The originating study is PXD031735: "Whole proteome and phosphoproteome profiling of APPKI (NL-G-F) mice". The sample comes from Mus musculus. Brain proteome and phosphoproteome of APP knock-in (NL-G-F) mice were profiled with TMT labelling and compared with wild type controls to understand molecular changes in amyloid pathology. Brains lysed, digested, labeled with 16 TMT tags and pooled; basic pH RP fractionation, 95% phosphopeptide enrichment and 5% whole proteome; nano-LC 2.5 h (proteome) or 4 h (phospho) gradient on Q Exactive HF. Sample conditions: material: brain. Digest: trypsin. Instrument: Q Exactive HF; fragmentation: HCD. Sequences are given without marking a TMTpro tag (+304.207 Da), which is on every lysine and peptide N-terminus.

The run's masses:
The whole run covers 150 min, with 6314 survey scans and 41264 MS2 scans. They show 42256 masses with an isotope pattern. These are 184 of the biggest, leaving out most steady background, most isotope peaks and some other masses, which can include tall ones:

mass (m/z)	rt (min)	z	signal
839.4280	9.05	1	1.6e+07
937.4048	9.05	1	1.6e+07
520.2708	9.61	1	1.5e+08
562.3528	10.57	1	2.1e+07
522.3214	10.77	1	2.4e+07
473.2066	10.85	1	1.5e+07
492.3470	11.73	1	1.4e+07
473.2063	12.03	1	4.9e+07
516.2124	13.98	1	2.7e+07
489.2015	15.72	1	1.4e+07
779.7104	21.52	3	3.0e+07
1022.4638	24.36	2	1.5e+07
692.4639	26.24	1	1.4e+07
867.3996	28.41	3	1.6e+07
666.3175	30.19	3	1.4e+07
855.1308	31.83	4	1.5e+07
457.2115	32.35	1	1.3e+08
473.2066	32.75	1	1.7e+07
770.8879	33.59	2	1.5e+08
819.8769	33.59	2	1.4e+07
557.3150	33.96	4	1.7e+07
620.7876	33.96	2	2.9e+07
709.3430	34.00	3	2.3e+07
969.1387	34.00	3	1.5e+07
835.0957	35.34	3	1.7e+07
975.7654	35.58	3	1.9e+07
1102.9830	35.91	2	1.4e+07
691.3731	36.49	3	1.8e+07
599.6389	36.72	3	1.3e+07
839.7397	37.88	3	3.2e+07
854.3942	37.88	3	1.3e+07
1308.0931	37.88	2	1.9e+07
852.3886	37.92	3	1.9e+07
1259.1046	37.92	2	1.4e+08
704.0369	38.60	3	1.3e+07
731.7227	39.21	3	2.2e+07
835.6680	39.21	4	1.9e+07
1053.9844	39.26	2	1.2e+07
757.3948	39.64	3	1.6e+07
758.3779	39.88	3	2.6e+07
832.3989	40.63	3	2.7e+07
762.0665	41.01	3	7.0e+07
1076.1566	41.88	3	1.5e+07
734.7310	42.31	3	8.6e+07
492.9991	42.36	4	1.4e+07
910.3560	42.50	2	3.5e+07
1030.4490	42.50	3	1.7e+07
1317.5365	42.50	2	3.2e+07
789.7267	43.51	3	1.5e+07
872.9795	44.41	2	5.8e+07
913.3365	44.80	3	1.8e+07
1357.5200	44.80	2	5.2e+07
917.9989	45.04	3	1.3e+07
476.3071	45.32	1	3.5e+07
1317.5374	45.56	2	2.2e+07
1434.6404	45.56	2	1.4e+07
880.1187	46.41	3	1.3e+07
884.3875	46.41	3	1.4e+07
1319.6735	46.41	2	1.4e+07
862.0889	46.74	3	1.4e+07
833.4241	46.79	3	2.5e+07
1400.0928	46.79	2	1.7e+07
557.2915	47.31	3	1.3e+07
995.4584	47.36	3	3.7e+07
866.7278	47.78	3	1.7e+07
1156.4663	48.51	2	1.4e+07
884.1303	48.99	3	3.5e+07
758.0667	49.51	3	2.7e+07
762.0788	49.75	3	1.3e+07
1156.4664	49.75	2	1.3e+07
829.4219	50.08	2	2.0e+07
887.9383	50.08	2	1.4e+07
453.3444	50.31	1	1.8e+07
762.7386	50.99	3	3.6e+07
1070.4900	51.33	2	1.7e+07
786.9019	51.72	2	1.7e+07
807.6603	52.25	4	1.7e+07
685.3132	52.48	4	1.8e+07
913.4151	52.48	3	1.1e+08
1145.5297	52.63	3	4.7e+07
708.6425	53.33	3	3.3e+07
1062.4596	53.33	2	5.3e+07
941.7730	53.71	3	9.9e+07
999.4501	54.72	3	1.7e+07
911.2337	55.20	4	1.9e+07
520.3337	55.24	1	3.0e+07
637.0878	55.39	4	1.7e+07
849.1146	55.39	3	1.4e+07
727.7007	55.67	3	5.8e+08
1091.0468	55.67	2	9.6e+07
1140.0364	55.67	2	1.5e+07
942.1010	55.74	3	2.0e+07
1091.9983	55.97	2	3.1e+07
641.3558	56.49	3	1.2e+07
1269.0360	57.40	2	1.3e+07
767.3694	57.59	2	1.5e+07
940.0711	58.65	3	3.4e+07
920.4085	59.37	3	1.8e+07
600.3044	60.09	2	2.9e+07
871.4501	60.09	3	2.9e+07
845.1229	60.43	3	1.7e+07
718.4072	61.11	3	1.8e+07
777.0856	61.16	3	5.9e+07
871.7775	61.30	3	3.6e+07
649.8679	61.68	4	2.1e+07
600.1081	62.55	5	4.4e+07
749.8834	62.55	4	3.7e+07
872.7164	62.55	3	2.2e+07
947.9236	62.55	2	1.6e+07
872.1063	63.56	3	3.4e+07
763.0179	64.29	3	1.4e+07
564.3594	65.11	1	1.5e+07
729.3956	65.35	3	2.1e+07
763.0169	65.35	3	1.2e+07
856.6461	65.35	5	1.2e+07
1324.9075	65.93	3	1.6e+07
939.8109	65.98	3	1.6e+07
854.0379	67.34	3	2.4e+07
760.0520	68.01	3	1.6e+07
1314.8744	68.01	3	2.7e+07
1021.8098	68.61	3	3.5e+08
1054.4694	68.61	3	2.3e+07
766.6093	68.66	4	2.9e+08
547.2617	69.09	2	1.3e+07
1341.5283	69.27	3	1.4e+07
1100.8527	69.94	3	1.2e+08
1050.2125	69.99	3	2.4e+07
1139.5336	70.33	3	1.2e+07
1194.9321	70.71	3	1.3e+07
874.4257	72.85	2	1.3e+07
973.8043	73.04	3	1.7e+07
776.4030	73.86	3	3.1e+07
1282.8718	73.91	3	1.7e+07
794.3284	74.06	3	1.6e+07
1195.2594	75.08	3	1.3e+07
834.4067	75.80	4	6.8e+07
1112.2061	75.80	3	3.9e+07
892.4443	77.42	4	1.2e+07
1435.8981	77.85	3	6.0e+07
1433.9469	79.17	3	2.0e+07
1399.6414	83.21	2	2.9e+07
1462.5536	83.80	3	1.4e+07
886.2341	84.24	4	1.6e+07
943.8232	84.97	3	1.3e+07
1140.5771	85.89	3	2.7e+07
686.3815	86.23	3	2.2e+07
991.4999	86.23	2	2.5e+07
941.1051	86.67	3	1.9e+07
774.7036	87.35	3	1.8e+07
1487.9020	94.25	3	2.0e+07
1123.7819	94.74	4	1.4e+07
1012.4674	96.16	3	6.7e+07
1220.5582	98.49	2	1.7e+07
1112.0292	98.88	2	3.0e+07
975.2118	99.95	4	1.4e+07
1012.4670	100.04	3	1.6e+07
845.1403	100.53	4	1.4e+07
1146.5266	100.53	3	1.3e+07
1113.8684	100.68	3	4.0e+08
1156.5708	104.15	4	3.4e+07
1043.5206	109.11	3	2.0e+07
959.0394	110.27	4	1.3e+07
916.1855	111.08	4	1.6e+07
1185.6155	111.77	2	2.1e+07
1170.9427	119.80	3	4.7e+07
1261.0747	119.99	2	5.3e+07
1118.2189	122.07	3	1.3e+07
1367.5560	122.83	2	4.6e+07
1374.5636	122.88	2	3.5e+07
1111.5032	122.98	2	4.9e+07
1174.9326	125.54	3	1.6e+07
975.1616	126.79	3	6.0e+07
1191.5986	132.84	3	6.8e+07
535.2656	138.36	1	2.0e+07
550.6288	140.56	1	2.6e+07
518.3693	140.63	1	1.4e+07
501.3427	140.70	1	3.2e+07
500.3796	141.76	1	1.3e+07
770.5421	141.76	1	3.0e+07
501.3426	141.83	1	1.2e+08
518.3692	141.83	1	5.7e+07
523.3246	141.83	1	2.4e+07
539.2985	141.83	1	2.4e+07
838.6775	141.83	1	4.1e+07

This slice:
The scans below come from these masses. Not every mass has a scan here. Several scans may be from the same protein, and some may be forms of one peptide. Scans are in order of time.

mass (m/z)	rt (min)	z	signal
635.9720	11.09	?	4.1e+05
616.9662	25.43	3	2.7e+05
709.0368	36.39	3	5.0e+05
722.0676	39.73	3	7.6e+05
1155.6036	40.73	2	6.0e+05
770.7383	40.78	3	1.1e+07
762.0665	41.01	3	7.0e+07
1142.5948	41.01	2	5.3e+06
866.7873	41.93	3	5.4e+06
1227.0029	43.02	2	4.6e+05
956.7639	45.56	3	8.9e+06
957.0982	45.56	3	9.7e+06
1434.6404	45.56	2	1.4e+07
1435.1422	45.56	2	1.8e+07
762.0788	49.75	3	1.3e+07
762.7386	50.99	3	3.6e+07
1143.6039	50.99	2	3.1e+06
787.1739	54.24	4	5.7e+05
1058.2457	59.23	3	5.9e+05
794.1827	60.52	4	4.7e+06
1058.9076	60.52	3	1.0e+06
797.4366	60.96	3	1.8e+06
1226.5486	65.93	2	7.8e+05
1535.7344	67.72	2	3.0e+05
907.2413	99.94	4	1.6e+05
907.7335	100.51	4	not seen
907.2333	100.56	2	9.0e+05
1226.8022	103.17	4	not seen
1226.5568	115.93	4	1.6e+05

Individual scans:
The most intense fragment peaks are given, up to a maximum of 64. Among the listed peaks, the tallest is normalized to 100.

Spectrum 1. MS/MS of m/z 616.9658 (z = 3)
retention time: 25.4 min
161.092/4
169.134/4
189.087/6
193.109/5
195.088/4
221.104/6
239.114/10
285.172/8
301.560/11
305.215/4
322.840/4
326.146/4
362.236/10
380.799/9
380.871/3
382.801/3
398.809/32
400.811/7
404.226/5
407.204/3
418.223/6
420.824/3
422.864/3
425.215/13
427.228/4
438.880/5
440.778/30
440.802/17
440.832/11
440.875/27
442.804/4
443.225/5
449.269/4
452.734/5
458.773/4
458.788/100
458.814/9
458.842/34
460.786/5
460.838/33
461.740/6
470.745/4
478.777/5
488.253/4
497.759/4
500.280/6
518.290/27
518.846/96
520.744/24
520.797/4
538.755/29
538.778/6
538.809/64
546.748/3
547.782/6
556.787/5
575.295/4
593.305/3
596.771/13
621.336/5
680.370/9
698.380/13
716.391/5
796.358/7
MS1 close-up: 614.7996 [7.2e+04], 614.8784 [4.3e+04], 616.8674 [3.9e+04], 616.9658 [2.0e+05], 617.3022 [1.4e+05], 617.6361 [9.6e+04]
Leading candidate: GSS(ph)PTHSATPVHTSV [85%]
Assignments:
| m/z | ion |
|---|---|
| 305.215 | intact tag |
| 362.236 | b1 |
| 425.215 | y4-18 |
| 427.228 | b6-98^2 |
| 443.225 | y4 |
| 449.269 | b2 |
| 470.745 | b7-98^2 |
| 518.290 | b3-98 |
| 556.787 | b9-98^2 |
| 596.771 | b9-18^2 |
| 621.336 | y6-18 |
| 716.391 | b5-98 |
| 796.358 | b5-18 |

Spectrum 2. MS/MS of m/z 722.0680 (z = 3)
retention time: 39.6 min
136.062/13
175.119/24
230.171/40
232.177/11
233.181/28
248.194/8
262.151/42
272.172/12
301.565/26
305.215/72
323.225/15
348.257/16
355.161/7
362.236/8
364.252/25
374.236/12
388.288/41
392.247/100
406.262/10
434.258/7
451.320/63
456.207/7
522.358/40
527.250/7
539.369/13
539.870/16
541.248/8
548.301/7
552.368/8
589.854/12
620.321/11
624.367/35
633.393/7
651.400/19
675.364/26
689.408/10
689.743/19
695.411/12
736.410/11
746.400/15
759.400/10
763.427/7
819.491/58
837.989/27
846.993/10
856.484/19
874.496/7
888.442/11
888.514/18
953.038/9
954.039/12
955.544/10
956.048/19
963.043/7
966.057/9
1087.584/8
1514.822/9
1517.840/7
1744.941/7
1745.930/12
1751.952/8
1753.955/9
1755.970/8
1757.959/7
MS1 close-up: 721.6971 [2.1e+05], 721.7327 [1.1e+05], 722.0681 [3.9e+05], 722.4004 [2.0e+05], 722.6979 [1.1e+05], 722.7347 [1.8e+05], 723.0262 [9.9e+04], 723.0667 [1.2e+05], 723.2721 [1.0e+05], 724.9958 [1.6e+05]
Leading candidate: SPGEAKS(ph)PAEAK [99%]
Assignments:
| m/z | ion |
|---|---|
| 305.215 | intact tag |
| 355.161 | int(PGEA) |
| 364.252 | a1 |
| 392.247 | b1 |
| 451.320 | y1 |
| 522.358 | y2 |
| 589.854 | b6^2 |
| 624.367 | b7-98^2 |
| 633.393 | y3-18 |
| 651.400 | y3 |
| 675.364 | b4 |
| 689.408 | p-98^3 |
| 689.743 | p-98^3 M+1 |
| 736.410 | y8-18^2 |
| 746.400 | b5 |
| 819.491 | y5 |
| 837.989 | y11-98^2 |
| 888.514 | y6-98 |

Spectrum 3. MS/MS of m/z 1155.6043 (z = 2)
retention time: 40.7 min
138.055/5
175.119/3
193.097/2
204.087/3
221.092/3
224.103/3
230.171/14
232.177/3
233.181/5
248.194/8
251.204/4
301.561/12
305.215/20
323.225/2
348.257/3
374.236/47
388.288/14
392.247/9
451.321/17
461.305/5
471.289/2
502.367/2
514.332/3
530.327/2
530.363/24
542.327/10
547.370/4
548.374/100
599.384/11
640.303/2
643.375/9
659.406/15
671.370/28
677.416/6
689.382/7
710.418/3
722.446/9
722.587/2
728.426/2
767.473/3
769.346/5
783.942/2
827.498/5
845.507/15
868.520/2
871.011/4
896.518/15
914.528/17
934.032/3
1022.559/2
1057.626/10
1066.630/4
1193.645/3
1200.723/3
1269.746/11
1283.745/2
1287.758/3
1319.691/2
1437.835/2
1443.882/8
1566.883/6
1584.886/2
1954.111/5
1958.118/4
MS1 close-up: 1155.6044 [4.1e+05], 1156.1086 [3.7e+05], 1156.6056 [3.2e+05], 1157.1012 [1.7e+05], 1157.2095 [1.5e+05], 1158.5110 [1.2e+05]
Leading candidate: S(ph)PAEPKS(ph)PAEPK [99%]
Assignments:
| m/z | ion |
|---|---|
| 305.215 | intact tag |
| 451.321 | y1 |
| 471.289 | b2-98 |
| 530.363 | y2-18 |
| 542.327 | b3-98 |
| 548.374 | y2 |
| 640.303 | b3 |
| 659.406 | y3-18 |
| 671.370 | b4-98 |
| 677.416 | y3 |
| 722.446 | y8-98^2 |
| 769.346 | b4 |
| 827.498 | y5-18 |
| 845.507 | y5 |
| 871.011 | y11-98^2 |
| 914.528 | y6-98 |
| 1200.723 | b6-98 |
| 1443.882 | y8-98 |

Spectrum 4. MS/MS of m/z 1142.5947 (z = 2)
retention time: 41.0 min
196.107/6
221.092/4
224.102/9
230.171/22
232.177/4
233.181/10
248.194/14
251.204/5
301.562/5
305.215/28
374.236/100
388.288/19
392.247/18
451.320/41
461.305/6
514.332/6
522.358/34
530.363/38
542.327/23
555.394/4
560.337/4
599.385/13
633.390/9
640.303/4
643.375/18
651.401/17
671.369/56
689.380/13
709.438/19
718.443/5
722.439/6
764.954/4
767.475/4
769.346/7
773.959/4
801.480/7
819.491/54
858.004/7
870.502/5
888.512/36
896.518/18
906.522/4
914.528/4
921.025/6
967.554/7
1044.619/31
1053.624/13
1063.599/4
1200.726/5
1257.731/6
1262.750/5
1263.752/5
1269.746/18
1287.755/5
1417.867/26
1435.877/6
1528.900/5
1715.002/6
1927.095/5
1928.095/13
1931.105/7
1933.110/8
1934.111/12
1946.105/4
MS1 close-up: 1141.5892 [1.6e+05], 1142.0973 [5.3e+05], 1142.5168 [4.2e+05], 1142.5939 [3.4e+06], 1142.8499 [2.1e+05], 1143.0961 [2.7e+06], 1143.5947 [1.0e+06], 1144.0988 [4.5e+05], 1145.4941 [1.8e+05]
Leading candidate: S(ph)PAEPKS(ph)PAEAK [99%]
Assignments:
| m/z | ion |
|---|---|
| 305.215 | intact tag |
| 451.320 | y1 |
| 522.358 | y2 |
| 542.327 | b3-98 |
| 633.390 | y3-18 |
| 640.303 | b3 |
| 651.401 | y3 |
| 671.369 | b4-98 |
| 709.438 | y8-98^2 |
| 722.439 | y4 |
| 769.346 | b4 |
| 773.959 | y9-98^2 |
| 801.480 | y5-18 |
| 819.491 | y5 |
| 858.004 | y11-98^2 |
| 888.512 | y6-98 |
| 1200.726 | b6-98 |
| 1417.867 | y8-98 |
| 1715.002 | y11-98 |

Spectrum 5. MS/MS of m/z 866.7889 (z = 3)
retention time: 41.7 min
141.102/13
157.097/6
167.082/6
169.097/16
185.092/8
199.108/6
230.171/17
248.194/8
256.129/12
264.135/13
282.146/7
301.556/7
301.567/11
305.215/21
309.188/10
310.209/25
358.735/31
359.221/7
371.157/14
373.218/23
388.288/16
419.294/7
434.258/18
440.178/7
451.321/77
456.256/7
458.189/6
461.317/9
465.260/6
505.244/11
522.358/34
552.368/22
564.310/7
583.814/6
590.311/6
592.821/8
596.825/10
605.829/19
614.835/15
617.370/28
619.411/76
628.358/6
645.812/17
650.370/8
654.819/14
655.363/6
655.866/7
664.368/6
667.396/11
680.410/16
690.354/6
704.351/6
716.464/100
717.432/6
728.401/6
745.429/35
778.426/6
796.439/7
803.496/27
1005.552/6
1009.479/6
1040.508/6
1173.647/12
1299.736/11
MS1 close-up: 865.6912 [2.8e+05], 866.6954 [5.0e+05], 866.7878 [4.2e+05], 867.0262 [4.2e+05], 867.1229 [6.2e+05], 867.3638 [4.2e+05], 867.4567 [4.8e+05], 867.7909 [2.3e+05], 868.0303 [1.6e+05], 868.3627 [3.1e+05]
Leading candidate: RSS(ph)QPSPTTVPASDSPPAK [65%]; or RS(ph)SQPSPTTVPASDSPPAK [30%]
The fragments leave the site open.
Assignments, taking the likeliest candidate:
| m/z | ion |
|---|---|
| 141.102 | int(PA-28) |
| 157.097 | int(PS-28) |
| 167.082 | int(PS-18) |
| 169.097 | int(PA) |
| 185.092 | int(PS) |
| 199.108 | int(PT) |
| 256.129 | int(PAS) |
| 264.135 | int(PSP-18) |
| 282.146 | int(PSP) |
| 305.215 | intact tag |
| 309.188 | b3-98^2 |
| 310.209 | y3^2 |
| 358.735 | y4^2 |
| 371.157 | int(PASD) |
| 373.218 | b4-98^2 |
| 451.321 | y1 |
| 458.189 | int(PASDS) |
| 461.317 | b1 |
| 465.260 | b6-98^2 |
| 505.244 | b6-18^2 |
| 522.358 | y2 |
| 564.310 | b8-98^2 |
| 614.835 | b9-98^2 |
| 617.370 | b3-98 |
| 619.411 | y3 |
| 654.819 | b9-18^2 |
| 664.368 | b10-98^2 |
| 704.351 | b10-18^2 |
| 716.464 | y4 |
| 745.429 | b4-98 |
| 803.496 | y5 |
| 1005.552 | y7 |
| 1009.479 | b6-18 |
| 1173.647 | y9 |

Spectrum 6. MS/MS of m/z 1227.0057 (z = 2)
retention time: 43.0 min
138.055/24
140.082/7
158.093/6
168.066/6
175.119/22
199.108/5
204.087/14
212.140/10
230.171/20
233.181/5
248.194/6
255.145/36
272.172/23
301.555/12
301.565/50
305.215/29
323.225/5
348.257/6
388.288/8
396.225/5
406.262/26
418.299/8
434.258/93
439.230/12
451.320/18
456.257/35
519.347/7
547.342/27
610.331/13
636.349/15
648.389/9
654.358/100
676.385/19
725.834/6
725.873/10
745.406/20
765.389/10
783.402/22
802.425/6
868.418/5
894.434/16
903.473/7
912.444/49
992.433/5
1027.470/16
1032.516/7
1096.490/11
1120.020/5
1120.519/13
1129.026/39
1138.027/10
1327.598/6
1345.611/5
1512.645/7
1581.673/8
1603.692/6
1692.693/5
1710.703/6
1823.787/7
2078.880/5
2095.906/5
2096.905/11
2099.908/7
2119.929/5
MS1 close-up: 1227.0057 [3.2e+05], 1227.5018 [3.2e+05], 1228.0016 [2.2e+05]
Leading candidate: ELES(ph)GTEES(ph)DEEPTPSPR [95%]
Assignments:
| m/z | ion |
|---|---|
| 158.093 | y1-17 |
| 175.119 | y1 |
| 199.108 | int(PT) |
| 255.145 | y2-17 |
| 272.172 | y2 |
| 305.215 | intact tag |
| 406.262 | a1 |
| 434.258 | b1 |
| 439.230 | y4-17 |
| 456.257 | y4 |
| 519.347 | a2 |
| 547.342 | b2 |
| 636.349 | y6-18 |
| 648.389 | a3 |
| 654.358 | y6 |
| 676.385 | b3 |
| 745.406 | b4-98 |
| 765.389 | y7-18 |
| 783.402 | y7 |
| 802.425 | b5-98 |
| 894.434 | y8-18 |
| 903.473 | b6-98 |
| 912.444 | y8 |
| 1027.470 | y9 |
| 1032.516 | b7-98 |
| 1096.490 | y10-98 |
| 1512.645 | y14-98 |

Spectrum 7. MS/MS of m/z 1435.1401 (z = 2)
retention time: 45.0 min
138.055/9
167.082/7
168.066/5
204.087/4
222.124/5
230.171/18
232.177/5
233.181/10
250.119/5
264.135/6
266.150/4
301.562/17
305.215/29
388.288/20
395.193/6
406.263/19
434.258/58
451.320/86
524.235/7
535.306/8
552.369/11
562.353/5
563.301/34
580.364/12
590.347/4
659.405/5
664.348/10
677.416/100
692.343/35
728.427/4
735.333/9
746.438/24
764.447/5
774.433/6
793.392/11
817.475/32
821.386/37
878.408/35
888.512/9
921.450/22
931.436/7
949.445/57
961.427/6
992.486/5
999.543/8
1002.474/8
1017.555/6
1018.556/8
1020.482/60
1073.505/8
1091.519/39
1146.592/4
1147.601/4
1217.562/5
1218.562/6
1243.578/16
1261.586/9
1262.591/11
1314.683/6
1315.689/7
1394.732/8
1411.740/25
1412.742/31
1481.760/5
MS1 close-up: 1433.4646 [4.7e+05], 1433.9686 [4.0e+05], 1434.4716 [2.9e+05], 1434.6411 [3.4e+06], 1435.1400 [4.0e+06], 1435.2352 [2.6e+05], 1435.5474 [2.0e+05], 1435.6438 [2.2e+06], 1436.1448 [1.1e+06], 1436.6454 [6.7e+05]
Leading candidate: EEEEGAAATS(ph)PPAEEAAS(ph)PEK at M+1 [85%]; or EEEEGAAAT(ph)SPPAEEAAS(ph)PEK at M+1 [15%]
The fragments leave the site open.
Assignments, taking the likeliest candidate:
| m/z | ion |
|---|---|
| 266.150 | int(PPA) |
| 305.215 | intact tag |
| 395.193 | int(PPAE) |
| 406.263 | a1 |
| 434.258 | b1 |
| 451.320 | y1 |
| 524.235 | int(PPAEE) |
| 535.306 | a2 |
| 562.353 | y2-18 |
| 563.301 | b2 |
| 580.364 | y2 |
| 659.405 | y3-18 |
| 664.348 | a3 |
| 677.416 | y3 |
| 692.343 | b3 |
| 746.438 | y4-98 |
| 793.392 | a4 |
| 817.475 | y5-98 |
| 821.386 | b4 |
| 878.408 | b5 |
| 888.512 | y6-98 |
| 921.450 | a6 |
| 931.436 | b6-18 |
| 949.445 | b6 |
| 992.486 | a7 |
| 1002.474 | b7-18 |
| 1017.555 | y7-98 |
| 1018.556 | y7-98 M+1 |
| 1020.482 | b7 |
| 1073.505 | b8-18 |
| 1091.519 | b8 |
| 1146.592 | y8-98 |
| 1147.601 | y8-98 M+1 |
| 1261.586 | b10-98 |
| 1262.591 | b10-98 M+1 |
| 1314.683 | y10-98 |
| 1315.689 | y10-98 M+1 |
| 1411.740 | y11-98 |
| 1412.742 | y11-98 M+1 |

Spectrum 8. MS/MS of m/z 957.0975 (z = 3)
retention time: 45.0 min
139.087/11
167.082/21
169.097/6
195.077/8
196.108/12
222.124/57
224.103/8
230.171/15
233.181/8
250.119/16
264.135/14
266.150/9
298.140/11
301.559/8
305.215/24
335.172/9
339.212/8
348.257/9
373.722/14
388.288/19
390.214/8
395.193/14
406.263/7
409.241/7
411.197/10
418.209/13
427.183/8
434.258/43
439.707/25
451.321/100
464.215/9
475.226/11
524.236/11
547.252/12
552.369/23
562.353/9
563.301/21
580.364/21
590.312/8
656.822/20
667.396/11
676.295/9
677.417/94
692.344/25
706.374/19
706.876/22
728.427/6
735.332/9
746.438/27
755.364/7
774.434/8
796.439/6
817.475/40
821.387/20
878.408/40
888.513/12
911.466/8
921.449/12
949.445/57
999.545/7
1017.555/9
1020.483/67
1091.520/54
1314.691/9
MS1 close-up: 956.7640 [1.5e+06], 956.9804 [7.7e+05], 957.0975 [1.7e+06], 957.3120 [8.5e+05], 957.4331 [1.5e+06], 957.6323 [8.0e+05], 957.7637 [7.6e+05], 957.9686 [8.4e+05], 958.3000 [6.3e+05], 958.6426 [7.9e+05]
Leading candidate: EEEEGAAATS(ph)PPAEEAAS(ph)PEK at M+1 [95%]
Assignments:
| m/z | ion |
|---|---|
| 169.097 | int(PA) |
| 266.150 | int(PPA) |
| 298.140 | int(PAE) |
| 305.215 | intact tag |
| 339.212 | y3^2 |
| 373.722 | y4-98^2 |
| 395.193 | int(PPAE) |
| 406.263 | a1 |
| 409.241 | y5-98^2 |
| 427.183 | int(PAEE) |
| 434.258 | b1 |
| 451.321 | y1 |
| 524.236 | int(PPAEE) |
| 562.353 | y2-18 |
| 563.301 | b2 |
| 580.364 | y2 |
| 677.417 | y3 |
| 692.344 | b3 |
| 706.374 | y11-98^2 |
| 706.876 | y11-98^2 M+1 |
| 746.438 | y4-98 |
| 755.364 | y11^2 |
| 817.475 | y5-98 |
| 821.387 | b4 |
| 878.408 | b5 |
| 888.513 | y6-98 |
| 921.449 | a6 |
| 949.445 | b6 |
| 1017.555 | y7-98 |
| 1020.483 | b7 |
| 1091.520 | b8 |
| 1314.691 | y10-98 |

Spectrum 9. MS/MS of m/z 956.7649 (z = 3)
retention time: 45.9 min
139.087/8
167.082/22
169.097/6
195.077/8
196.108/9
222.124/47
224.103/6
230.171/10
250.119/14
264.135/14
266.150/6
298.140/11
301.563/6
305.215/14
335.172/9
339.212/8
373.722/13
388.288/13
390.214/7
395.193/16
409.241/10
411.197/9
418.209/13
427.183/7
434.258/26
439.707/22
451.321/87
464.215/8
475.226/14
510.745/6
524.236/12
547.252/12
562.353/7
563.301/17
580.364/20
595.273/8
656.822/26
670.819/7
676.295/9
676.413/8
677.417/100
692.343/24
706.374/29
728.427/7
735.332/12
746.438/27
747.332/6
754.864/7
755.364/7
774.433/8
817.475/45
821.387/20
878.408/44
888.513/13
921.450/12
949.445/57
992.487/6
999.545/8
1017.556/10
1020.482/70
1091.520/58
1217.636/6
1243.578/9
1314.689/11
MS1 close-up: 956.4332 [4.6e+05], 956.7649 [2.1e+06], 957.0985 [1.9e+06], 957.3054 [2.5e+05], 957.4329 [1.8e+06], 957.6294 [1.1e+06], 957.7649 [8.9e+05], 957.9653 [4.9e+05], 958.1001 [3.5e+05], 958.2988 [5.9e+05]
Leading candidate: EEEEGAAATS(ph)PPAEEAAS(ph)PEK [95%]
Assignments:
| m/z | ion |
|---|---|
| 169.097 | int(PA) |
| 266.150 | int(PPA) |
| 298.140 | int(PAE) |
| 305.215 | intact tag |
| 339.212 | y3^2 |
| 373.722 | y4-98^2 |
| 395.193 | int(PPAE) |
| 409.241 | y5-98^2 |
| 427.183 | int(PAEE) |
| 434.258 | b1 |
| 451.321 | y1 |
| 524.236 | int(PPAEE) |
| 562.353 | y2-18 |
| 563.301 | b2 |
| 580.364 | y2 |
| 595.273 | int(PPAEEA) |
| 677.417 | y3 |
| 692.343 | b3 |
| 706.374 | y11-98^2 |
| 746.438 | y4-98 |
| 755.364 | y11^2 |
| 817.475 | y5-98 |
| 821.387 | b4 |
| 878.408 | b5 |
| 888.513 | y6-98 |
| 921.450 | a6 |
| 949.445 | b6 |
| 992.487 | a7 |
| 1017.556 | y7-98 |
| 1020.482 | b7 |
| 1091.520 | b8 |
| 1217.636 | y9-98 |
| 1314.689 | y10-98 |

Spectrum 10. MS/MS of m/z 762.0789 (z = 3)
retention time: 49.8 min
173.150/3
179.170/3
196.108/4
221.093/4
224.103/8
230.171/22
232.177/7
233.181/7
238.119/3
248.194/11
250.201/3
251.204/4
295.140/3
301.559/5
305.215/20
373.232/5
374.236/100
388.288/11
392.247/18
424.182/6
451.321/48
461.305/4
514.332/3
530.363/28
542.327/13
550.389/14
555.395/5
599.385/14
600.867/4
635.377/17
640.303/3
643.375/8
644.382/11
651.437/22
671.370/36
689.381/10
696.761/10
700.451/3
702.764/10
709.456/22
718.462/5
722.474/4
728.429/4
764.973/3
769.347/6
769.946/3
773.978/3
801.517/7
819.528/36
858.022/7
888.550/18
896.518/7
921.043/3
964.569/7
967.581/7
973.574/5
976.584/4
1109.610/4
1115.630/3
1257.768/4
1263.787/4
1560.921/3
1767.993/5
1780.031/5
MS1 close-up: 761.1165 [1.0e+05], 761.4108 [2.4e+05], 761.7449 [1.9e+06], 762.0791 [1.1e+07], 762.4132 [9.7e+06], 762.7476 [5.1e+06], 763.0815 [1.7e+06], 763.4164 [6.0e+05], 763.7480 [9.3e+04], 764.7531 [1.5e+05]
Leading candidate: S(ph)PAEPKS(ph)PATVK [99%]
Assignments:
| m/z | ion |
|---|---|
| 305.215 | intact tag |
| 451.321 | y1 |
| 542.327 | b3-98 |
| 550.389 | y2 |
| 600.867 | b6-98^2 |
| 640.303 | b3 |
| 651.437 | y3 |
| 671.370 | b4-98 |
| 709.456 | y8-98^2 |
| 722.474 | y4 |
| 769.347 | b4 |
| 773.978 | y9-98^2 |
| 801.517 | y5-18 |
| 819.528 | y5 |
| 858.022 | y11-98^2 |
| 888.550 | y6-98 |

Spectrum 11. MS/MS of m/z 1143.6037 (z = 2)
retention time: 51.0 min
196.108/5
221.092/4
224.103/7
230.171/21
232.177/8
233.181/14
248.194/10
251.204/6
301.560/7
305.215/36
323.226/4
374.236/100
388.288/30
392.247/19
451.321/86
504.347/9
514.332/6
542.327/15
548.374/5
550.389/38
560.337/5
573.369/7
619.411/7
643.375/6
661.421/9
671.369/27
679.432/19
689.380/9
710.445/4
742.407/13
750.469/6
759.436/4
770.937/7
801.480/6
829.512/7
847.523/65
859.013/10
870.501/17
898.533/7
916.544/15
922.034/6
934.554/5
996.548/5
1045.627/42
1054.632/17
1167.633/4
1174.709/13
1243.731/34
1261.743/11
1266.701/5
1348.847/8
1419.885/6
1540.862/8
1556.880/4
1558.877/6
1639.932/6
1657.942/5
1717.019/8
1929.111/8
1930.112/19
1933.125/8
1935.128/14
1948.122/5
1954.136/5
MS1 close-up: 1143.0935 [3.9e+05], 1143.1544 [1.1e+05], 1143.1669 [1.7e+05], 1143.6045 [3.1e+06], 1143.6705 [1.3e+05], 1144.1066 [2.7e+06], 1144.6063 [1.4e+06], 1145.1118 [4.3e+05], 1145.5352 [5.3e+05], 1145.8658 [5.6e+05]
Leading candidate: S(ph)PAEAKS(ph)PAEVK [99%]
Assignments:
| m/z | ion |
|---|---|
| 305.215 | intact tag |
| 451.321 | y1 |
| 542.327 | b3-98 |
| 550.389 | y2 |
| 661.421 | y3-18 |
| 671.369 | b4-98 |
| 679.432 | y3 |
| 710.445 | y8-98^2 |
| 742.407 | b5-98 |
| 750.469 | y4 |
| 759.436 | y8^2 |
| 801.480 | int(PAEAK) |
| 829.512 | y5-18 |
| 847.523 | y5 |
| 859.013 | y11-98^2 |
| 916.544 | y6-98 |
| 1174.709 | b6-98 |
| 1348.847 | y7-98 |
| 1419.885 | y8-98 |
| 1717.019 | y11-98 |

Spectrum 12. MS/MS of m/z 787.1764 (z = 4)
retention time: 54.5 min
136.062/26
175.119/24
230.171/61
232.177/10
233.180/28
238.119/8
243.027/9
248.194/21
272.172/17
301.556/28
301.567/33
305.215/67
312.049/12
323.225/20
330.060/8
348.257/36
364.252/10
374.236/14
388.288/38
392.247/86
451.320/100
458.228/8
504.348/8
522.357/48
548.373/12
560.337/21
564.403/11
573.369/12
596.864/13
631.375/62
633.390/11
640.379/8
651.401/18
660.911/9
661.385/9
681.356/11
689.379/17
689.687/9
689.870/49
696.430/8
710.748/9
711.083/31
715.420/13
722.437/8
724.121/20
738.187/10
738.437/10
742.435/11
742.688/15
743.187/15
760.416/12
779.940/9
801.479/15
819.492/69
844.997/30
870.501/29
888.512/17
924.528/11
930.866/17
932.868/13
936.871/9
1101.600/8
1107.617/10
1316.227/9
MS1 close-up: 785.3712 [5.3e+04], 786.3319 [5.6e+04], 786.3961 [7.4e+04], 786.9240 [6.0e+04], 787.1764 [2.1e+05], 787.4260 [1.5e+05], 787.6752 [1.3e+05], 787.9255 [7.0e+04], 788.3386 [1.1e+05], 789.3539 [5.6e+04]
Leading candidate: SPAEAKS(ph)PAEAKS(ph)PAEAK [99%]
Assignments:
| m/z | ion |
|---|---|
| 305.215 | intact tag |
| 364.252 | a1 |
| 392.247 | b1 |
| 451.320 | y1 |
| 504.348 | y2-18 |
| 522.357 | y2 |
| 560.337 | b3 |
| 596.864 | b6^2 |
| 631.375 | b7-98^2 |
| 633.390 | y3-18 |
| 651.401 | y3 |
| 660.911 | y7-98^2 |
| 661.385 | a4 |
| 689.379 | b4 |
| 696.430 | y8-98^2 |
| 715.420 | b9-98^2 |
| 722.437 | y4 |
| 760.416 | b5 |
| 779.940 | b10-98^2 |
| 801.479 | y5-18 |
| 819.492 | y5 |
| 844.997 | y11-98^2 |
| 888.512 | y6-98 |

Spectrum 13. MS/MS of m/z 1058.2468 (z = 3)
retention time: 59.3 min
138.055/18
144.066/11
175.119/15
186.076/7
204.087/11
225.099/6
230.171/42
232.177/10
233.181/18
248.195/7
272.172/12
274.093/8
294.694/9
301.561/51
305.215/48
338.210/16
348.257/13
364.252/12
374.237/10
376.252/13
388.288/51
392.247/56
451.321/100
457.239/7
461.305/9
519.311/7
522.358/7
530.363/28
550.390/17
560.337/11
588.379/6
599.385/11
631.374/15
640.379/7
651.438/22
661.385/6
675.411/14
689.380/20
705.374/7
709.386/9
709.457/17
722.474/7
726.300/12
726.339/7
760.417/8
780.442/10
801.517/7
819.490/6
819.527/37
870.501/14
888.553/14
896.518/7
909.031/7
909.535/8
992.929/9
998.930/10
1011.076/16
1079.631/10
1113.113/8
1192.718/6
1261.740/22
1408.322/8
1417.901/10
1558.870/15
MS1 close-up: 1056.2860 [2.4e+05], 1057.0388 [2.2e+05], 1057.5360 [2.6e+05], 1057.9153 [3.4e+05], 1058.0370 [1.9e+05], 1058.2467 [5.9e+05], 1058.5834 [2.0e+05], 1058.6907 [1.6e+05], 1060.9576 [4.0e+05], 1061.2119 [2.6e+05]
Leading candidate: SPAEAKS(ph)PAEPKS(ph)PATVK at M+1 [98%]
Assignments:
| m/z | ion |
|---|---|
| 305.215 | intact tag |
| 364.252 | a1 |
| 392.247 | b1 |
| 451.321 | y1 |
| 461.305 | a2 |
| 550.390 | y2 |
| 560.337 | b3 |
| 631.374 | b7-98^2 |
| 651.438 | y3 |
| 661.385 | a4 |
| 689.380 | b4 |
| 709.457 | y8-98^2 |
| 722.474 | y4 |
| 760.417 | b5 |
| 801.517 | y5-18 |
| 819.527 | y5 |
| 888.553 | y6-98 |
| 1192.718 | b6 |
| 1261.740 | b7-98 |
| 1417.901 | y8-98 |
| 1558.870 | b10-98 |

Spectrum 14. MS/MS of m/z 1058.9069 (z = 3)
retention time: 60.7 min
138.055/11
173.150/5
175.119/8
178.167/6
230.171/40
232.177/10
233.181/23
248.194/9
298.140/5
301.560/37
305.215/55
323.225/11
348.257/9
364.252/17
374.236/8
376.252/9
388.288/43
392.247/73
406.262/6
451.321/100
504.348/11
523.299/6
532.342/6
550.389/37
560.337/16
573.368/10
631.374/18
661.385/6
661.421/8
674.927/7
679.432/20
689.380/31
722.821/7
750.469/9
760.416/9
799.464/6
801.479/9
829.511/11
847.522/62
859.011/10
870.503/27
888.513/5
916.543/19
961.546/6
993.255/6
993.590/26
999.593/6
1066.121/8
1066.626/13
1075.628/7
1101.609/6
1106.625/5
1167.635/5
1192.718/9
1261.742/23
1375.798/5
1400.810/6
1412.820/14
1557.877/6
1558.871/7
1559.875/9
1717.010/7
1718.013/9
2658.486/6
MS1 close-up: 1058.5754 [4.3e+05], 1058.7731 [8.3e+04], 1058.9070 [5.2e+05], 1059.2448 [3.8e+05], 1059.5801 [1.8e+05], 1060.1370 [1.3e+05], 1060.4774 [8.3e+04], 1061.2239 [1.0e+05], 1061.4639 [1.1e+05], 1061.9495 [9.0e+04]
Leading candidate: SPAEAKS(ph)PAEAKS(ph)PAEVK at M+1 [99%]
Assignments:
| m/z | ion |
|---|---|
| 298.140 | int(PAE) |
| 305.215 | intact tag |
| 364.252 | a1 |
| 392.247 | b1 |
| 451.321 | y1 |
| 504.348 | int(AK) |
| 532.342 | a3 |
| 550.389 | y2 |
| 560.337 | b3 |
| 631.374 | b7-98^2 |
| 661.385 | a4 |
| 661.421 | y3-18 |
| 674.927 | y7-98^2 |
| 679.432 | y3 |
| 689.380 | b4 |
| 750.469 | y4 |
| 760.416 | b5 |
| 801.479 | int(PAEAK) |
| 829.511 | y5-18 |
| 847.522 | y5 |
| 859.011 | y11-98^2 |
| 916.543 | y6-98 |
| 1192.718 | b6 |
| 1261.742 | b7-98 |
| 1558.871 | b10-98 |
| 1559.875 | b10-98 M+1 |
| 1717.010 | y11-98 |
| 1718.013 | y11-98 M+1 |

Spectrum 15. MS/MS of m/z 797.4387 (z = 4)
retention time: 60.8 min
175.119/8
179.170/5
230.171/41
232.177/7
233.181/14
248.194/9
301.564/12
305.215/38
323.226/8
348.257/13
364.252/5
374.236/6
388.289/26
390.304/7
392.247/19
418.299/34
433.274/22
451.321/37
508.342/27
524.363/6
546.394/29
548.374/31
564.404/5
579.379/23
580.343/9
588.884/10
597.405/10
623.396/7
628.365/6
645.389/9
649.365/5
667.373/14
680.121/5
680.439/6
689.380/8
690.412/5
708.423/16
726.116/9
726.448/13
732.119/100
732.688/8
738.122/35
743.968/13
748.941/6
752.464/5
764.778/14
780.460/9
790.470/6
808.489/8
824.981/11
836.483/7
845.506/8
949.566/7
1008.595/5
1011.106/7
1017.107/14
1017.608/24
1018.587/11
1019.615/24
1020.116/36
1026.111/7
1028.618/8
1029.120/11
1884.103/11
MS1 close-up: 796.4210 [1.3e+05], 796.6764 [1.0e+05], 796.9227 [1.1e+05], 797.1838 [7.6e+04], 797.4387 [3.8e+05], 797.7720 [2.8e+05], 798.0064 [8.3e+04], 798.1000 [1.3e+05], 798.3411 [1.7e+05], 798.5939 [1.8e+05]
Leading candidate: SPAEVKS(ph)PGEAKS(ph)PAEPK at M+1 [70%]
Assignments:
| m/z | ion |
|---|---|
| 305.215 | intact tag |
| 364.252 | a1 |
| 392.247 | b1 |
| 451.321 | y1 |
| 548.374 | y2 |
| 645.389 | b7-98^2 |
| 689.380 | b4 |
| 845.506 | y5 |

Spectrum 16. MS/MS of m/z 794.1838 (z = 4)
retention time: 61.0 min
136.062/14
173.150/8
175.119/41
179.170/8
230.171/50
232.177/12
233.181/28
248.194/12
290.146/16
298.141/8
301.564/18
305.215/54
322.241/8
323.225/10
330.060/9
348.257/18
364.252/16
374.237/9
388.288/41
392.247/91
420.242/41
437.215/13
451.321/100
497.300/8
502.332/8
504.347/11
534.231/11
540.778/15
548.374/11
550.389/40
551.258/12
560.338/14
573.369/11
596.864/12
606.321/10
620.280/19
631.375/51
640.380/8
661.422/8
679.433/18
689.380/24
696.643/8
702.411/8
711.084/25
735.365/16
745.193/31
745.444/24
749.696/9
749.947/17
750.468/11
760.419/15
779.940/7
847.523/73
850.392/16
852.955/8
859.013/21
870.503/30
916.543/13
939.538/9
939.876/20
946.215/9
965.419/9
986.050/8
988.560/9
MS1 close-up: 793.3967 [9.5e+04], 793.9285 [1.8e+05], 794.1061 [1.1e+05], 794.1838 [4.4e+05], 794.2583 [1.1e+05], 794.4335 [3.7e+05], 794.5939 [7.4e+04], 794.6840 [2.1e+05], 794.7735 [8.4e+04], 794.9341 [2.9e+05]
Relative to scan 11, the neutral mass is about 887.51 Da heavier. Recurring here: that scan's y1, y2, y3, y4 and y5.
Leading candidate: SPAEAKS(ph)PAEAKS(ph)PAEVK [99%]
Assignments:
| m/z | ion |
|---|---|
| 298.141 | int(PAE) |
| 305.215 | intact tag |
| 364.252 | a1 |
| 392.247 | b1 |
| 451.321 | y1 |
| 550.389 | y2 |
| 560.338 | b3 |
| 596.864 | b6^2 |
| 631.375 | b7-98^2 |
| 661.422 | y3-18 |
| 679.433 | y3 |
| 689.380 | b4 |
| 750.468 | y4 |
| 760.419 | b5 |
| 779.940 | b10-98^2 |
| 847.523 | y5 |
| 859.013 | y11-98^2 |
| 916.543 | y6-98 |

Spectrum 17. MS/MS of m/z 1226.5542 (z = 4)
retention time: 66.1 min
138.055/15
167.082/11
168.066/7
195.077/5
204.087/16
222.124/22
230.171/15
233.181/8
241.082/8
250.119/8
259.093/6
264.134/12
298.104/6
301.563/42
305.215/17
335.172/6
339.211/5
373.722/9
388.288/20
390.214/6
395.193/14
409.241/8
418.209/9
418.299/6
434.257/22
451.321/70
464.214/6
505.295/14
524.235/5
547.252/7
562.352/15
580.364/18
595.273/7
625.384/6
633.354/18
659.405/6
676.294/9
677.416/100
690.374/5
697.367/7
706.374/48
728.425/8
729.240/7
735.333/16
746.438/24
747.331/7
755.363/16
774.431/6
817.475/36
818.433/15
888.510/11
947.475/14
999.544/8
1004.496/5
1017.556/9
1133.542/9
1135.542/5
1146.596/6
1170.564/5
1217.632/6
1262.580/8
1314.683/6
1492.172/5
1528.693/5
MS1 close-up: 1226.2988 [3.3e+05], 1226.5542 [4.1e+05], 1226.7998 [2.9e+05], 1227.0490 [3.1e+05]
Leading candidate: EAQGQEGEEAEEGEEKEEEEGAAATS(ph)PPAEEAAS(ph)PEK at M+1 [90%]; or EAQGQEGEEAEEGEEKEEEEGAAAT(ph)SPPAEEAAS(ph)PEK at M+1 [10%]
The fragments leave the site open.
Assignments, taking the likeliest candidate:
| m/z | ion |
|---|---|
| 241.082 | int(EE-18) |
| 259.093 | int(EE) |
| 305.215 | intact tag |
| 339.211 | y3^2 |
| 373.722 | y4-98^2 |
| 395.193 | int(PPAE) |
| 409.241 | y5-98^2 |
| 434.257 | b1 |
| 451.321 | y1 |
| 505.295 | b2 |
| 524.235 | int(PPAEE) |
| 562.352 | y2-18 |
| 580.364 | y2 |
| 595.273 | int(PPAEEA) |
| 633.354 | b3 |
| 659.405 | y3-18 |
| 677.416 | y3 |
| 690.374 | b4 |
| 706.374 | y11-98^2 |
| 746.438 | y4-98 |
| 755.363 | y11^2 |
| 817.475 | y5-98 |
| 818.433 | b5 |
| 888.510 | y6-98 |
| 947.475 | b6 |
| 1004.496 | b7 |
| 1017.556 | y7-98 |
| 1133.542 | b8 |
| 1146.596 | y8-98 |
| 1217.632 | y9-98 |
| 1262.580 | b9 |
| 1314.683 | y10-98 |
| 1492.172 | b22^2 |

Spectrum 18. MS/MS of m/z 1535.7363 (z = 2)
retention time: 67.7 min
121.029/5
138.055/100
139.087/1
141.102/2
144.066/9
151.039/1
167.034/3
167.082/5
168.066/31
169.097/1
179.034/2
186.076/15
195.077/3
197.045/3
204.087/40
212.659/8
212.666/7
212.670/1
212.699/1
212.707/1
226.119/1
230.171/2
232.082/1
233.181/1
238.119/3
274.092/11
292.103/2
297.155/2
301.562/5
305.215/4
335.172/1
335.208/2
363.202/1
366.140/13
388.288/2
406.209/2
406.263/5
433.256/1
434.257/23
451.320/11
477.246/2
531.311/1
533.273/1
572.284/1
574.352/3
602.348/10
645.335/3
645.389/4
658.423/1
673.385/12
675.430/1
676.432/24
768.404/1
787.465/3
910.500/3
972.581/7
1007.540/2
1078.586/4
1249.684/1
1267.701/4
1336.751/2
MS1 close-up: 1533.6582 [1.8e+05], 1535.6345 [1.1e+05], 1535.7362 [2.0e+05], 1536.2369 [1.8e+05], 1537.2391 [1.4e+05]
Leading candidate: EPAAPAS(ph)PAPS(ph)PVPSPT(ph)PAQPQK [55%]; or EPAAPAS(ph)PAPS(ph)PVPS(ph)PTPAQPQK [25%]; or EPAAPAS(ph)PAPSPVPS(ph)PT(ph)PAQPQK [5%]
The fragments leave the site open.
Assignments, taking the likeliest candidate:
| m/z | ion |
|---|---|
| 297.155 | int(PAQ) |
| 305.215 | intact tag |
| 406.263 | a1 |
| 434.257 | b1 |
| 451.320 | y1 |
| 531.311 | b2 |
| 574.352 | a3 |
| 602.348 | b3 |
| 645.389 | a4 |
| 658.423 | y3-18 |
| 673.385 | b4 |
| 676.432 | y3 |
| 787.465 | y4-17 |
| 910.500 | b7-98 |
| 972.581 | y6 |
| 1007.540 | b8-98 |
| 1078.586 | b9-98 |
| 1336.751 | y10-98 |

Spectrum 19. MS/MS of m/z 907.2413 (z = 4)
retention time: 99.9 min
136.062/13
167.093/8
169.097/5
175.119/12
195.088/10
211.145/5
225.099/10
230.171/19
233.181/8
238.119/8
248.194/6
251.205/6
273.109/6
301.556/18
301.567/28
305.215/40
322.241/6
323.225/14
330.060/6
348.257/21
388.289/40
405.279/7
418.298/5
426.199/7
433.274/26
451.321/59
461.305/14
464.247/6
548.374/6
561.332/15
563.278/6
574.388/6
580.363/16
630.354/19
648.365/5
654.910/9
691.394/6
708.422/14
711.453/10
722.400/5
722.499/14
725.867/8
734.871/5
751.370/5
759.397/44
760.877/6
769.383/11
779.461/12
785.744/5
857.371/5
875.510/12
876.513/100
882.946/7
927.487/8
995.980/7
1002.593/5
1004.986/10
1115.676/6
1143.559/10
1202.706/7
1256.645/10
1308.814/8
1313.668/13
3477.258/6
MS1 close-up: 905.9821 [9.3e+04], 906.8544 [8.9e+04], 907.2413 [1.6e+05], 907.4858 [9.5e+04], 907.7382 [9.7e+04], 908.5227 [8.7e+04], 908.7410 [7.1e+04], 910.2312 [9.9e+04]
Leading candidate: QQS(ph)EPASELGHSLNENVLKPAQEK [90%]
Assignments:
| m/z | ion |
|---|---|
| 167.093 | int(GH-28) |
| 169.097 | int(PA) |
| 195.088 | int(GH) |
| 225.099 | int(HS) |
| 305.215 | intact tag |
| 405.279 | a1 |
| 426.199 | int(PAQE) |
| 433.274 | b1 |
| 451.321 | y1 |
| 561.332 | b2 |
| 580.363 | y2 |
| 630.354 | b3-98 |
| 654.910 | y6^2 |
| 691.394 | y3-17 |
| 708.422 | y3 |
| 711.453 | y7^2 |
| 725.867 | b11-98^2 |
| 759.397 | b4-98 |
| 769.383 | b12-98^2 |
| 779.461 | y4 |
| 857.371 | b4 |
| 876.513 | y5 |
| 882.946 | b14-98^2 |
| 927.487 | b6-98 |
| 1143.559 | b8-98 |
| 1256.645 | b9-98 |
| 1308.814 | y6 |
| 1313.668 | b10-98 |

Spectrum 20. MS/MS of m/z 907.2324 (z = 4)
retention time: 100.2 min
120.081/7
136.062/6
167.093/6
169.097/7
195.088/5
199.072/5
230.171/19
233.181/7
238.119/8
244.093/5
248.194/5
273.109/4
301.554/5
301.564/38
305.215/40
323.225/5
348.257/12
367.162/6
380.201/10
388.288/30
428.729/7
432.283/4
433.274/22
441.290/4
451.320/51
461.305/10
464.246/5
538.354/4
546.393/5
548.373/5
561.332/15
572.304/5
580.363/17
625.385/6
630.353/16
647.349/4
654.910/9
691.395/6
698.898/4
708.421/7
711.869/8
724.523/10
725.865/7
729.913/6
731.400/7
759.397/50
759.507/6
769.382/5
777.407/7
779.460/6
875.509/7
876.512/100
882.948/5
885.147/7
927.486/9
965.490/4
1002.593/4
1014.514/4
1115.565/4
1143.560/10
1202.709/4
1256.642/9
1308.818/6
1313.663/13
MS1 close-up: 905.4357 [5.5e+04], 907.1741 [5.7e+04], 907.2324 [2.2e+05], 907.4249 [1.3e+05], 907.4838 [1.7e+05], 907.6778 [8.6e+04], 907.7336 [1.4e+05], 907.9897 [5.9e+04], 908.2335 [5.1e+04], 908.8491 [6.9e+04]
The same precursor as scan 19 and at about the same time. The peaks in common include that scan's b2, y1, y2, y3, y4, y5, y6 and y6^2.
Leading candidate: QQS(ph)EPASELGHSLNENVLKPAQEK [99%]
Assignments:
| m/z | ion |
|---|---|
| 167.093 | int(GH-28) |
| 169.097 | int(PA) |
| 195.088 | int(GH) |
| 244.093 | int(NE) |
| 305.215 | intact tag |
| 433.274 | b1 |
| 451.320 | y1 |
| 546.393 | int(LK) |
| 561.332 | b2 |
| 580.363 | y2 |
| 630.353 | b3-98 |
| 654.910 | y6^2 |
| 691.395 | y3-17 |
| 708.421 | y3 |
| 725.865 | b11-98^2 |
| 759.397 | b4-98 |
| 759.507 | int(NVLK) |
| 769.382 | b12-98^2 |
| 779.460 | y4 |
| 876.512 | y5 |
| 882.948 | b14-98^2 |
| 927.486 | b6-98 |
| 1014.514 | b7-98 |
| 1143.560 | b8-98 |
| 1256.642 | b9-98 |
| 1308.818 | y6 |
| 1313.663 | b10-98 |

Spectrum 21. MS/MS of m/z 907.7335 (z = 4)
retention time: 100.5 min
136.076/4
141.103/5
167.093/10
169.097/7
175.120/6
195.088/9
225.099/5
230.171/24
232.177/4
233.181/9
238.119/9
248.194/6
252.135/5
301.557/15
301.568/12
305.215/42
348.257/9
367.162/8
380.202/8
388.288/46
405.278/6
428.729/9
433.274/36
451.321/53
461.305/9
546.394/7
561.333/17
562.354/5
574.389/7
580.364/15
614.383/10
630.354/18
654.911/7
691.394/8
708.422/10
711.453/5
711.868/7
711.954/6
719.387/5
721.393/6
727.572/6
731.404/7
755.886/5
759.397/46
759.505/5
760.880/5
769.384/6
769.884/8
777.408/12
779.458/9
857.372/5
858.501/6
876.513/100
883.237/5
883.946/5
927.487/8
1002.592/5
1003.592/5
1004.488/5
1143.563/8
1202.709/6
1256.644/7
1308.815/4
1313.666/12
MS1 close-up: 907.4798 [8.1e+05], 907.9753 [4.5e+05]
Leading candidate: QQS(ph)EPASELGHSLNENVLKPAQEK at M+2 [99%]
Assignments:
| m/z | ion |
|---|---|
| 141.103 | int(PA-28) |
| 167.093 | int(GH-28) |
| 169.097 | int(PA) |
| 195.088 | int(GH) |
| 225.099 | int(HS) |
| 305.215 | intact tag |
| 405.278 | a1 |
| 433.274 | b1 |
| 451.321 | y1 |
| 546.394 | int(LK) |
| 561.333 | b2 |
| 562.354 | y2-18 |
| 580.364 | y2 |
| 630.354 | b3-98 |
| 654.911 | y6^2 |
| 691.394 | y3-17 |
| 708.422 | y3 |
| 711.453 | y7^2 |
| 711.954 | y7^2 M+1 |
| 759.397 | b4-98 |
| 759.505 | int(NVLK) |
| 769.384 | b12-98^2 |
| 769.884 | b12-98^2 M+1 |
| 779.458 | y4 |
| 857.372 | b4 |
| 858.501 | y5-18 |
| 876.513 | y5 |
| 927.487 | b6-98 |
| 1004.488 | b16-98^2 |
| 1143.563 | b8-98 |
| 1256.644 | b9-98 |
| 1308.815 | y6 |
| 1313.666 | b10-98 |

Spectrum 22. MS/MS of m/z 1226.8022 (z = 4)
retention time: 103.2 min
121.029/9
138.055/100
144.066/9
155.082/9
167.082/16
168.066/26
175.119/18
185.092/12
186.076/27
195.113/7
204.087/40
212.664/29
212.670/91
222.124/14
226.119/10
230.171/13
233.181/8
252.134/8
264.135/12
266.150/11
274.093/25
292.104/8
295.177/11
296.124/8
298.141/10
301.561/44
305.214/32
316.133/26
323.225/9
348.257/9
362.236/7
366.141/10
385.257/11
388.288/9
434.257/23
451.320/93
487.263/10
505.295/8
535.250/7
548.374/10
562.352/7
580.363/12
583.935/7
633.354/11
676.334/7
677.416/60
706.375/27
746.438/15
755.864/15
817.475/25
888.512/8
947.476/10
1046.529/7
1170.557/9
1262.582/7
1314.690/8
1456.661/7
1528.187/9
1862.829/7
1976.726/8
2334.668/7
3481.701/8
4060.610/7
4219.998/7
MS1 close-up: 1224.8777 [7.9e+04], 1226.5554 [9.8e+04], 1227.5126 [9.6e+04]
Leading candidate: EAQGQEGEEAEEGEEKEEEEGAAATS(ph)PPAEEAAS(ph)PEK at M+2 [80%]; or EAQGQEGEEAEEGEEKEEEEGAAAT(ph)SPPAEEAAS(ph)PEK at M+2 [10%]
The fragments leave the site open.
Assignments, taking the likeliest candidate:
| m/z | ion |
|---|---|
| 266.150 | int(PPA) |
| 298.141 | int(PAE) |
| 305.214 | intact tag |
| 434.257 | b1 |
| 451.320 | y1 |
| 505.295 | b2 |
| 562.352 | y2-18 |
| 580.363 | y2 |
| 633.354 | b3 |
| 677.416 | y3 |
| 706.375 | y11-98^2 |
| 746.438 | y4-98 |
| 817.475 | y5-98 |
| 888.512 | y6-98 |
| 947.476 | b6 |
| 1262.582 | b9 |
| 1314.690 | y10-98 |
| 1456.661 | b21^2 |

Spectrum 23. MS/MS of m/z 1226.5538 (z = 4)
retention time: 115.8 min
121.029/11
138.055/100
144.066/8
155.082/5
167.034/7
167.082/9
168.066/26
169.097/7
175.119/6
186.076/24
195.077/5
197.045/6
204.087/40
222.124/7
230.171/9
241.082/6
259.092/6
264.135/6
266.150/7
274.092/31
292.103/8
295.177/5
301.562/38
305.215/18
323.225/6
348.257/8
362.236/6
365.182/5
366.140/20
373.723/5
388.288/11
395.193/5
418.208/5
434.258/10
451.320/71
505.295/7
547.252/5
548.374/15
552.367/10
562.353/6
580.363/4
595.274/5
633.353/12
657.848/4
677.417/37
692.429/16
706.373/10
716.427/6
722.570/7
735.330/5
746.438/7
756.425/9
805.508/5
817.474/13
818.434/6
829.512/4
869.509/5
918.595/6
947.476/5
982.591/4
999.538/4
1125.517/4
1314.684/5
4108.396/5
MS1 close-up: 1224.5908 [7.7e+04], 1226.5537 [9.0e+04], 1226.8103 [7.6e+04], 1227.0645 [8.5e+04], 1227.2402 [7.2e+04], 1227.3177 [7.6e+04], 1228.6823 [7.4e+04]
Leading candidate: EAQGQEGEEAEEGEEKEEEEGAAATS(ph)PPAEEAAS(ph)PEK at M+1 [75%]; or EAQGQEGEEAEEGEEKEEEEGAAAT(ph)SPPAEEAAS(ph)PEK at M+1 [10%]
The fragments leave the site open.
Assignments, taking the likeliest candidate:
| m/z | ion |
|---|---|
| 266.150 | int(PPA) |
| 305.215 | intact tag |
| 373.723 | y4-98^2 |
| 395.193 | int(PPAE) |
| 434.258 | b1 |
| 451.320 | y1 |
| 505.295 | b2 |
| 562.353 | y2-18 |
| 580.363 | y2 |
| 595.274 | int(PPAEEA) |
| 633.353 | b3 |
| 657.848 | y10-98^2 |
| 677.417 | y3 |
| 706.373 | y11-98^2 |
| 746.438 | y4-98 |
| 817.474 | y5-98 |
| 818.434 | b5 |
| 947.476 | b6 |
| 1314.684 | y10-98 |

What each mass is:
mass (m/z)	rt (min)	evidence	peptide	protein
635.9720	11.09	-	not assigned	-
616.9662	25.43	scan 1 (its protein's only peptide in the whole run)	GSS(ph)PTHSATPVHTSV	Mtmr1 (rests on one peptide)
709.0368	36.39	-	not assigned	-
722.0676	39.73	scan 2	SPGEAKS(ph)PAEAK	Nefh
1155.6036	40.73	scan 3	S(ph)PAEPKS(ph)PAEPK	Nefh
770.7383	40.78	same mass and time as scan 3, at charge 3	S(ph)PAEPKS(ph)PAEPK	Nefh
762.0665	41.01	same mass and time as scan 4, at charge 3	S(ph)PAEPKS(ph)PAEAK	Nefh
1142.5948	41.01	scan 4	S(ph)PAEPKS(ph)PAEAK	Nefh
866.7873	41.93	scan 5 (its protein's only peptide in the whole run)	RSS(ph)QPSPTTVPASDSPPAK (site uncertain)	Map7d1 (rests on one peptide)
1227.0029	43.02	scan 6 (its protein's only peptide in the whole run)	ELES(ph)GTEES(ph)DEEPTPSPR	Map3k4 (rests on one peptide)
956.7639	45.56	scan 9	EEEEGAAATS(ph)PPAEEAAS(ph)PEK	Nefh
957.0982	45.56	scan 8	EEEEGAAATS(ph)PPAEEAAS(ph)PEK at M+1	Nefh
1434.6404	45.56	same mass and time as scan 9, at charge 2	EEEEGAAATS(ph)PPAEEAAS(ph)PEK	Nefh
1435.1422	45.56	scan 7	EEEEGAAATS(ph)PPAEEAAS(ph)PEK at M+1 (site uncertain)	Nefh
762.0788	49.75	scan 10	S(ph)PAEPKS(ph)PATVK	Nefh
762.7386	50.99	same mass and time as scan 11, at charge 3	S(ph)PAEAKS(ph)PAEVK	Nefh
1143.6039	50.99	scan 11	S(ph)PAEAKS(ph)PAEVK	Nefh
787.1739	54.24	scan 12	SPAEAKS(ph)PAEAKS(ph)PAEAK	Nefh
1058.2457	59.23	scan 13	SPAEAKS(ph)PAEPKS(ph)PATVK at M+1	Nefh
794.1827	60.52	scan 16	SPAEAKS(ph)PAEAKS(ph)PAEVK	Nefh
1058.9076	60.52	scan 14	SPAEAKS(ph)PAEAKS(ph)PAEVK at M+1	Nefh
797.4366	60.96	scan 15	SPAEVKS(ph)PGEAKS(ph)PAEPK at M+1 (uncertain)	Nefh, if the peptide is right
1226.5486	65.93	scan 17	EAQGQEGEEAEEGEEKEEEEGAAATS(ph)PPAEEAAS(ph)PEK at M+1 (site uncertain)	Nefh
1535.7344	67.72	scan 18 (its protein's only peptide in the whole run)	EPAAPAS(ph)PAPS(ph)PVPSPT(ph)PAQPQK (site uncertain)	Map7d1 (rests on one peptide)
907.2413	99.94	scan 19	QQS(ph)EPASELGHSLNENVLKPAQEK	Arfgap1
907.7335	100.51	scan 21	QQS(ph)EPASELGHSLNENVLKPAQEK at M+2	Arfgap1
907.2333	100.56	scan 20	QQS(ph)EPASELGHSLNENVLKPAQEK	Arfgap1
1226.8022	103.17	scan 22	EAQGQEGEEAEEGEEKEEEEGAAATS(ph)PPAEEAAS(ph)PEK at M+2 (site uncertain)	Nefh
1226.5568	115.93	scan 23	EAQGQEGEEAEEGEEKEEEEGAAATS(ph)PPAEEAAS(ph)PEK at M+1 (site uncertain)	Nefh

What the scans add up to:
- Scans 2, 3, 4, 7, 8, 9, 10, 11, 12, 13, 14, 16, 17, 22 and 23: 10 peptides of Neurofilament heavy polypeptide (Nefh, P19246). These scans cover residues 475-511, 529-540, 559-588, 601-618 and 661-678 of its 1090 residues. Scan 15 may belong here too.
- Scans 5 and 18: 2 peptides of MAP7 domain-containing protein 1 (Map7d1, A2AJI0). These scans cover residues 113-131 and 538-560 of its 846 residues.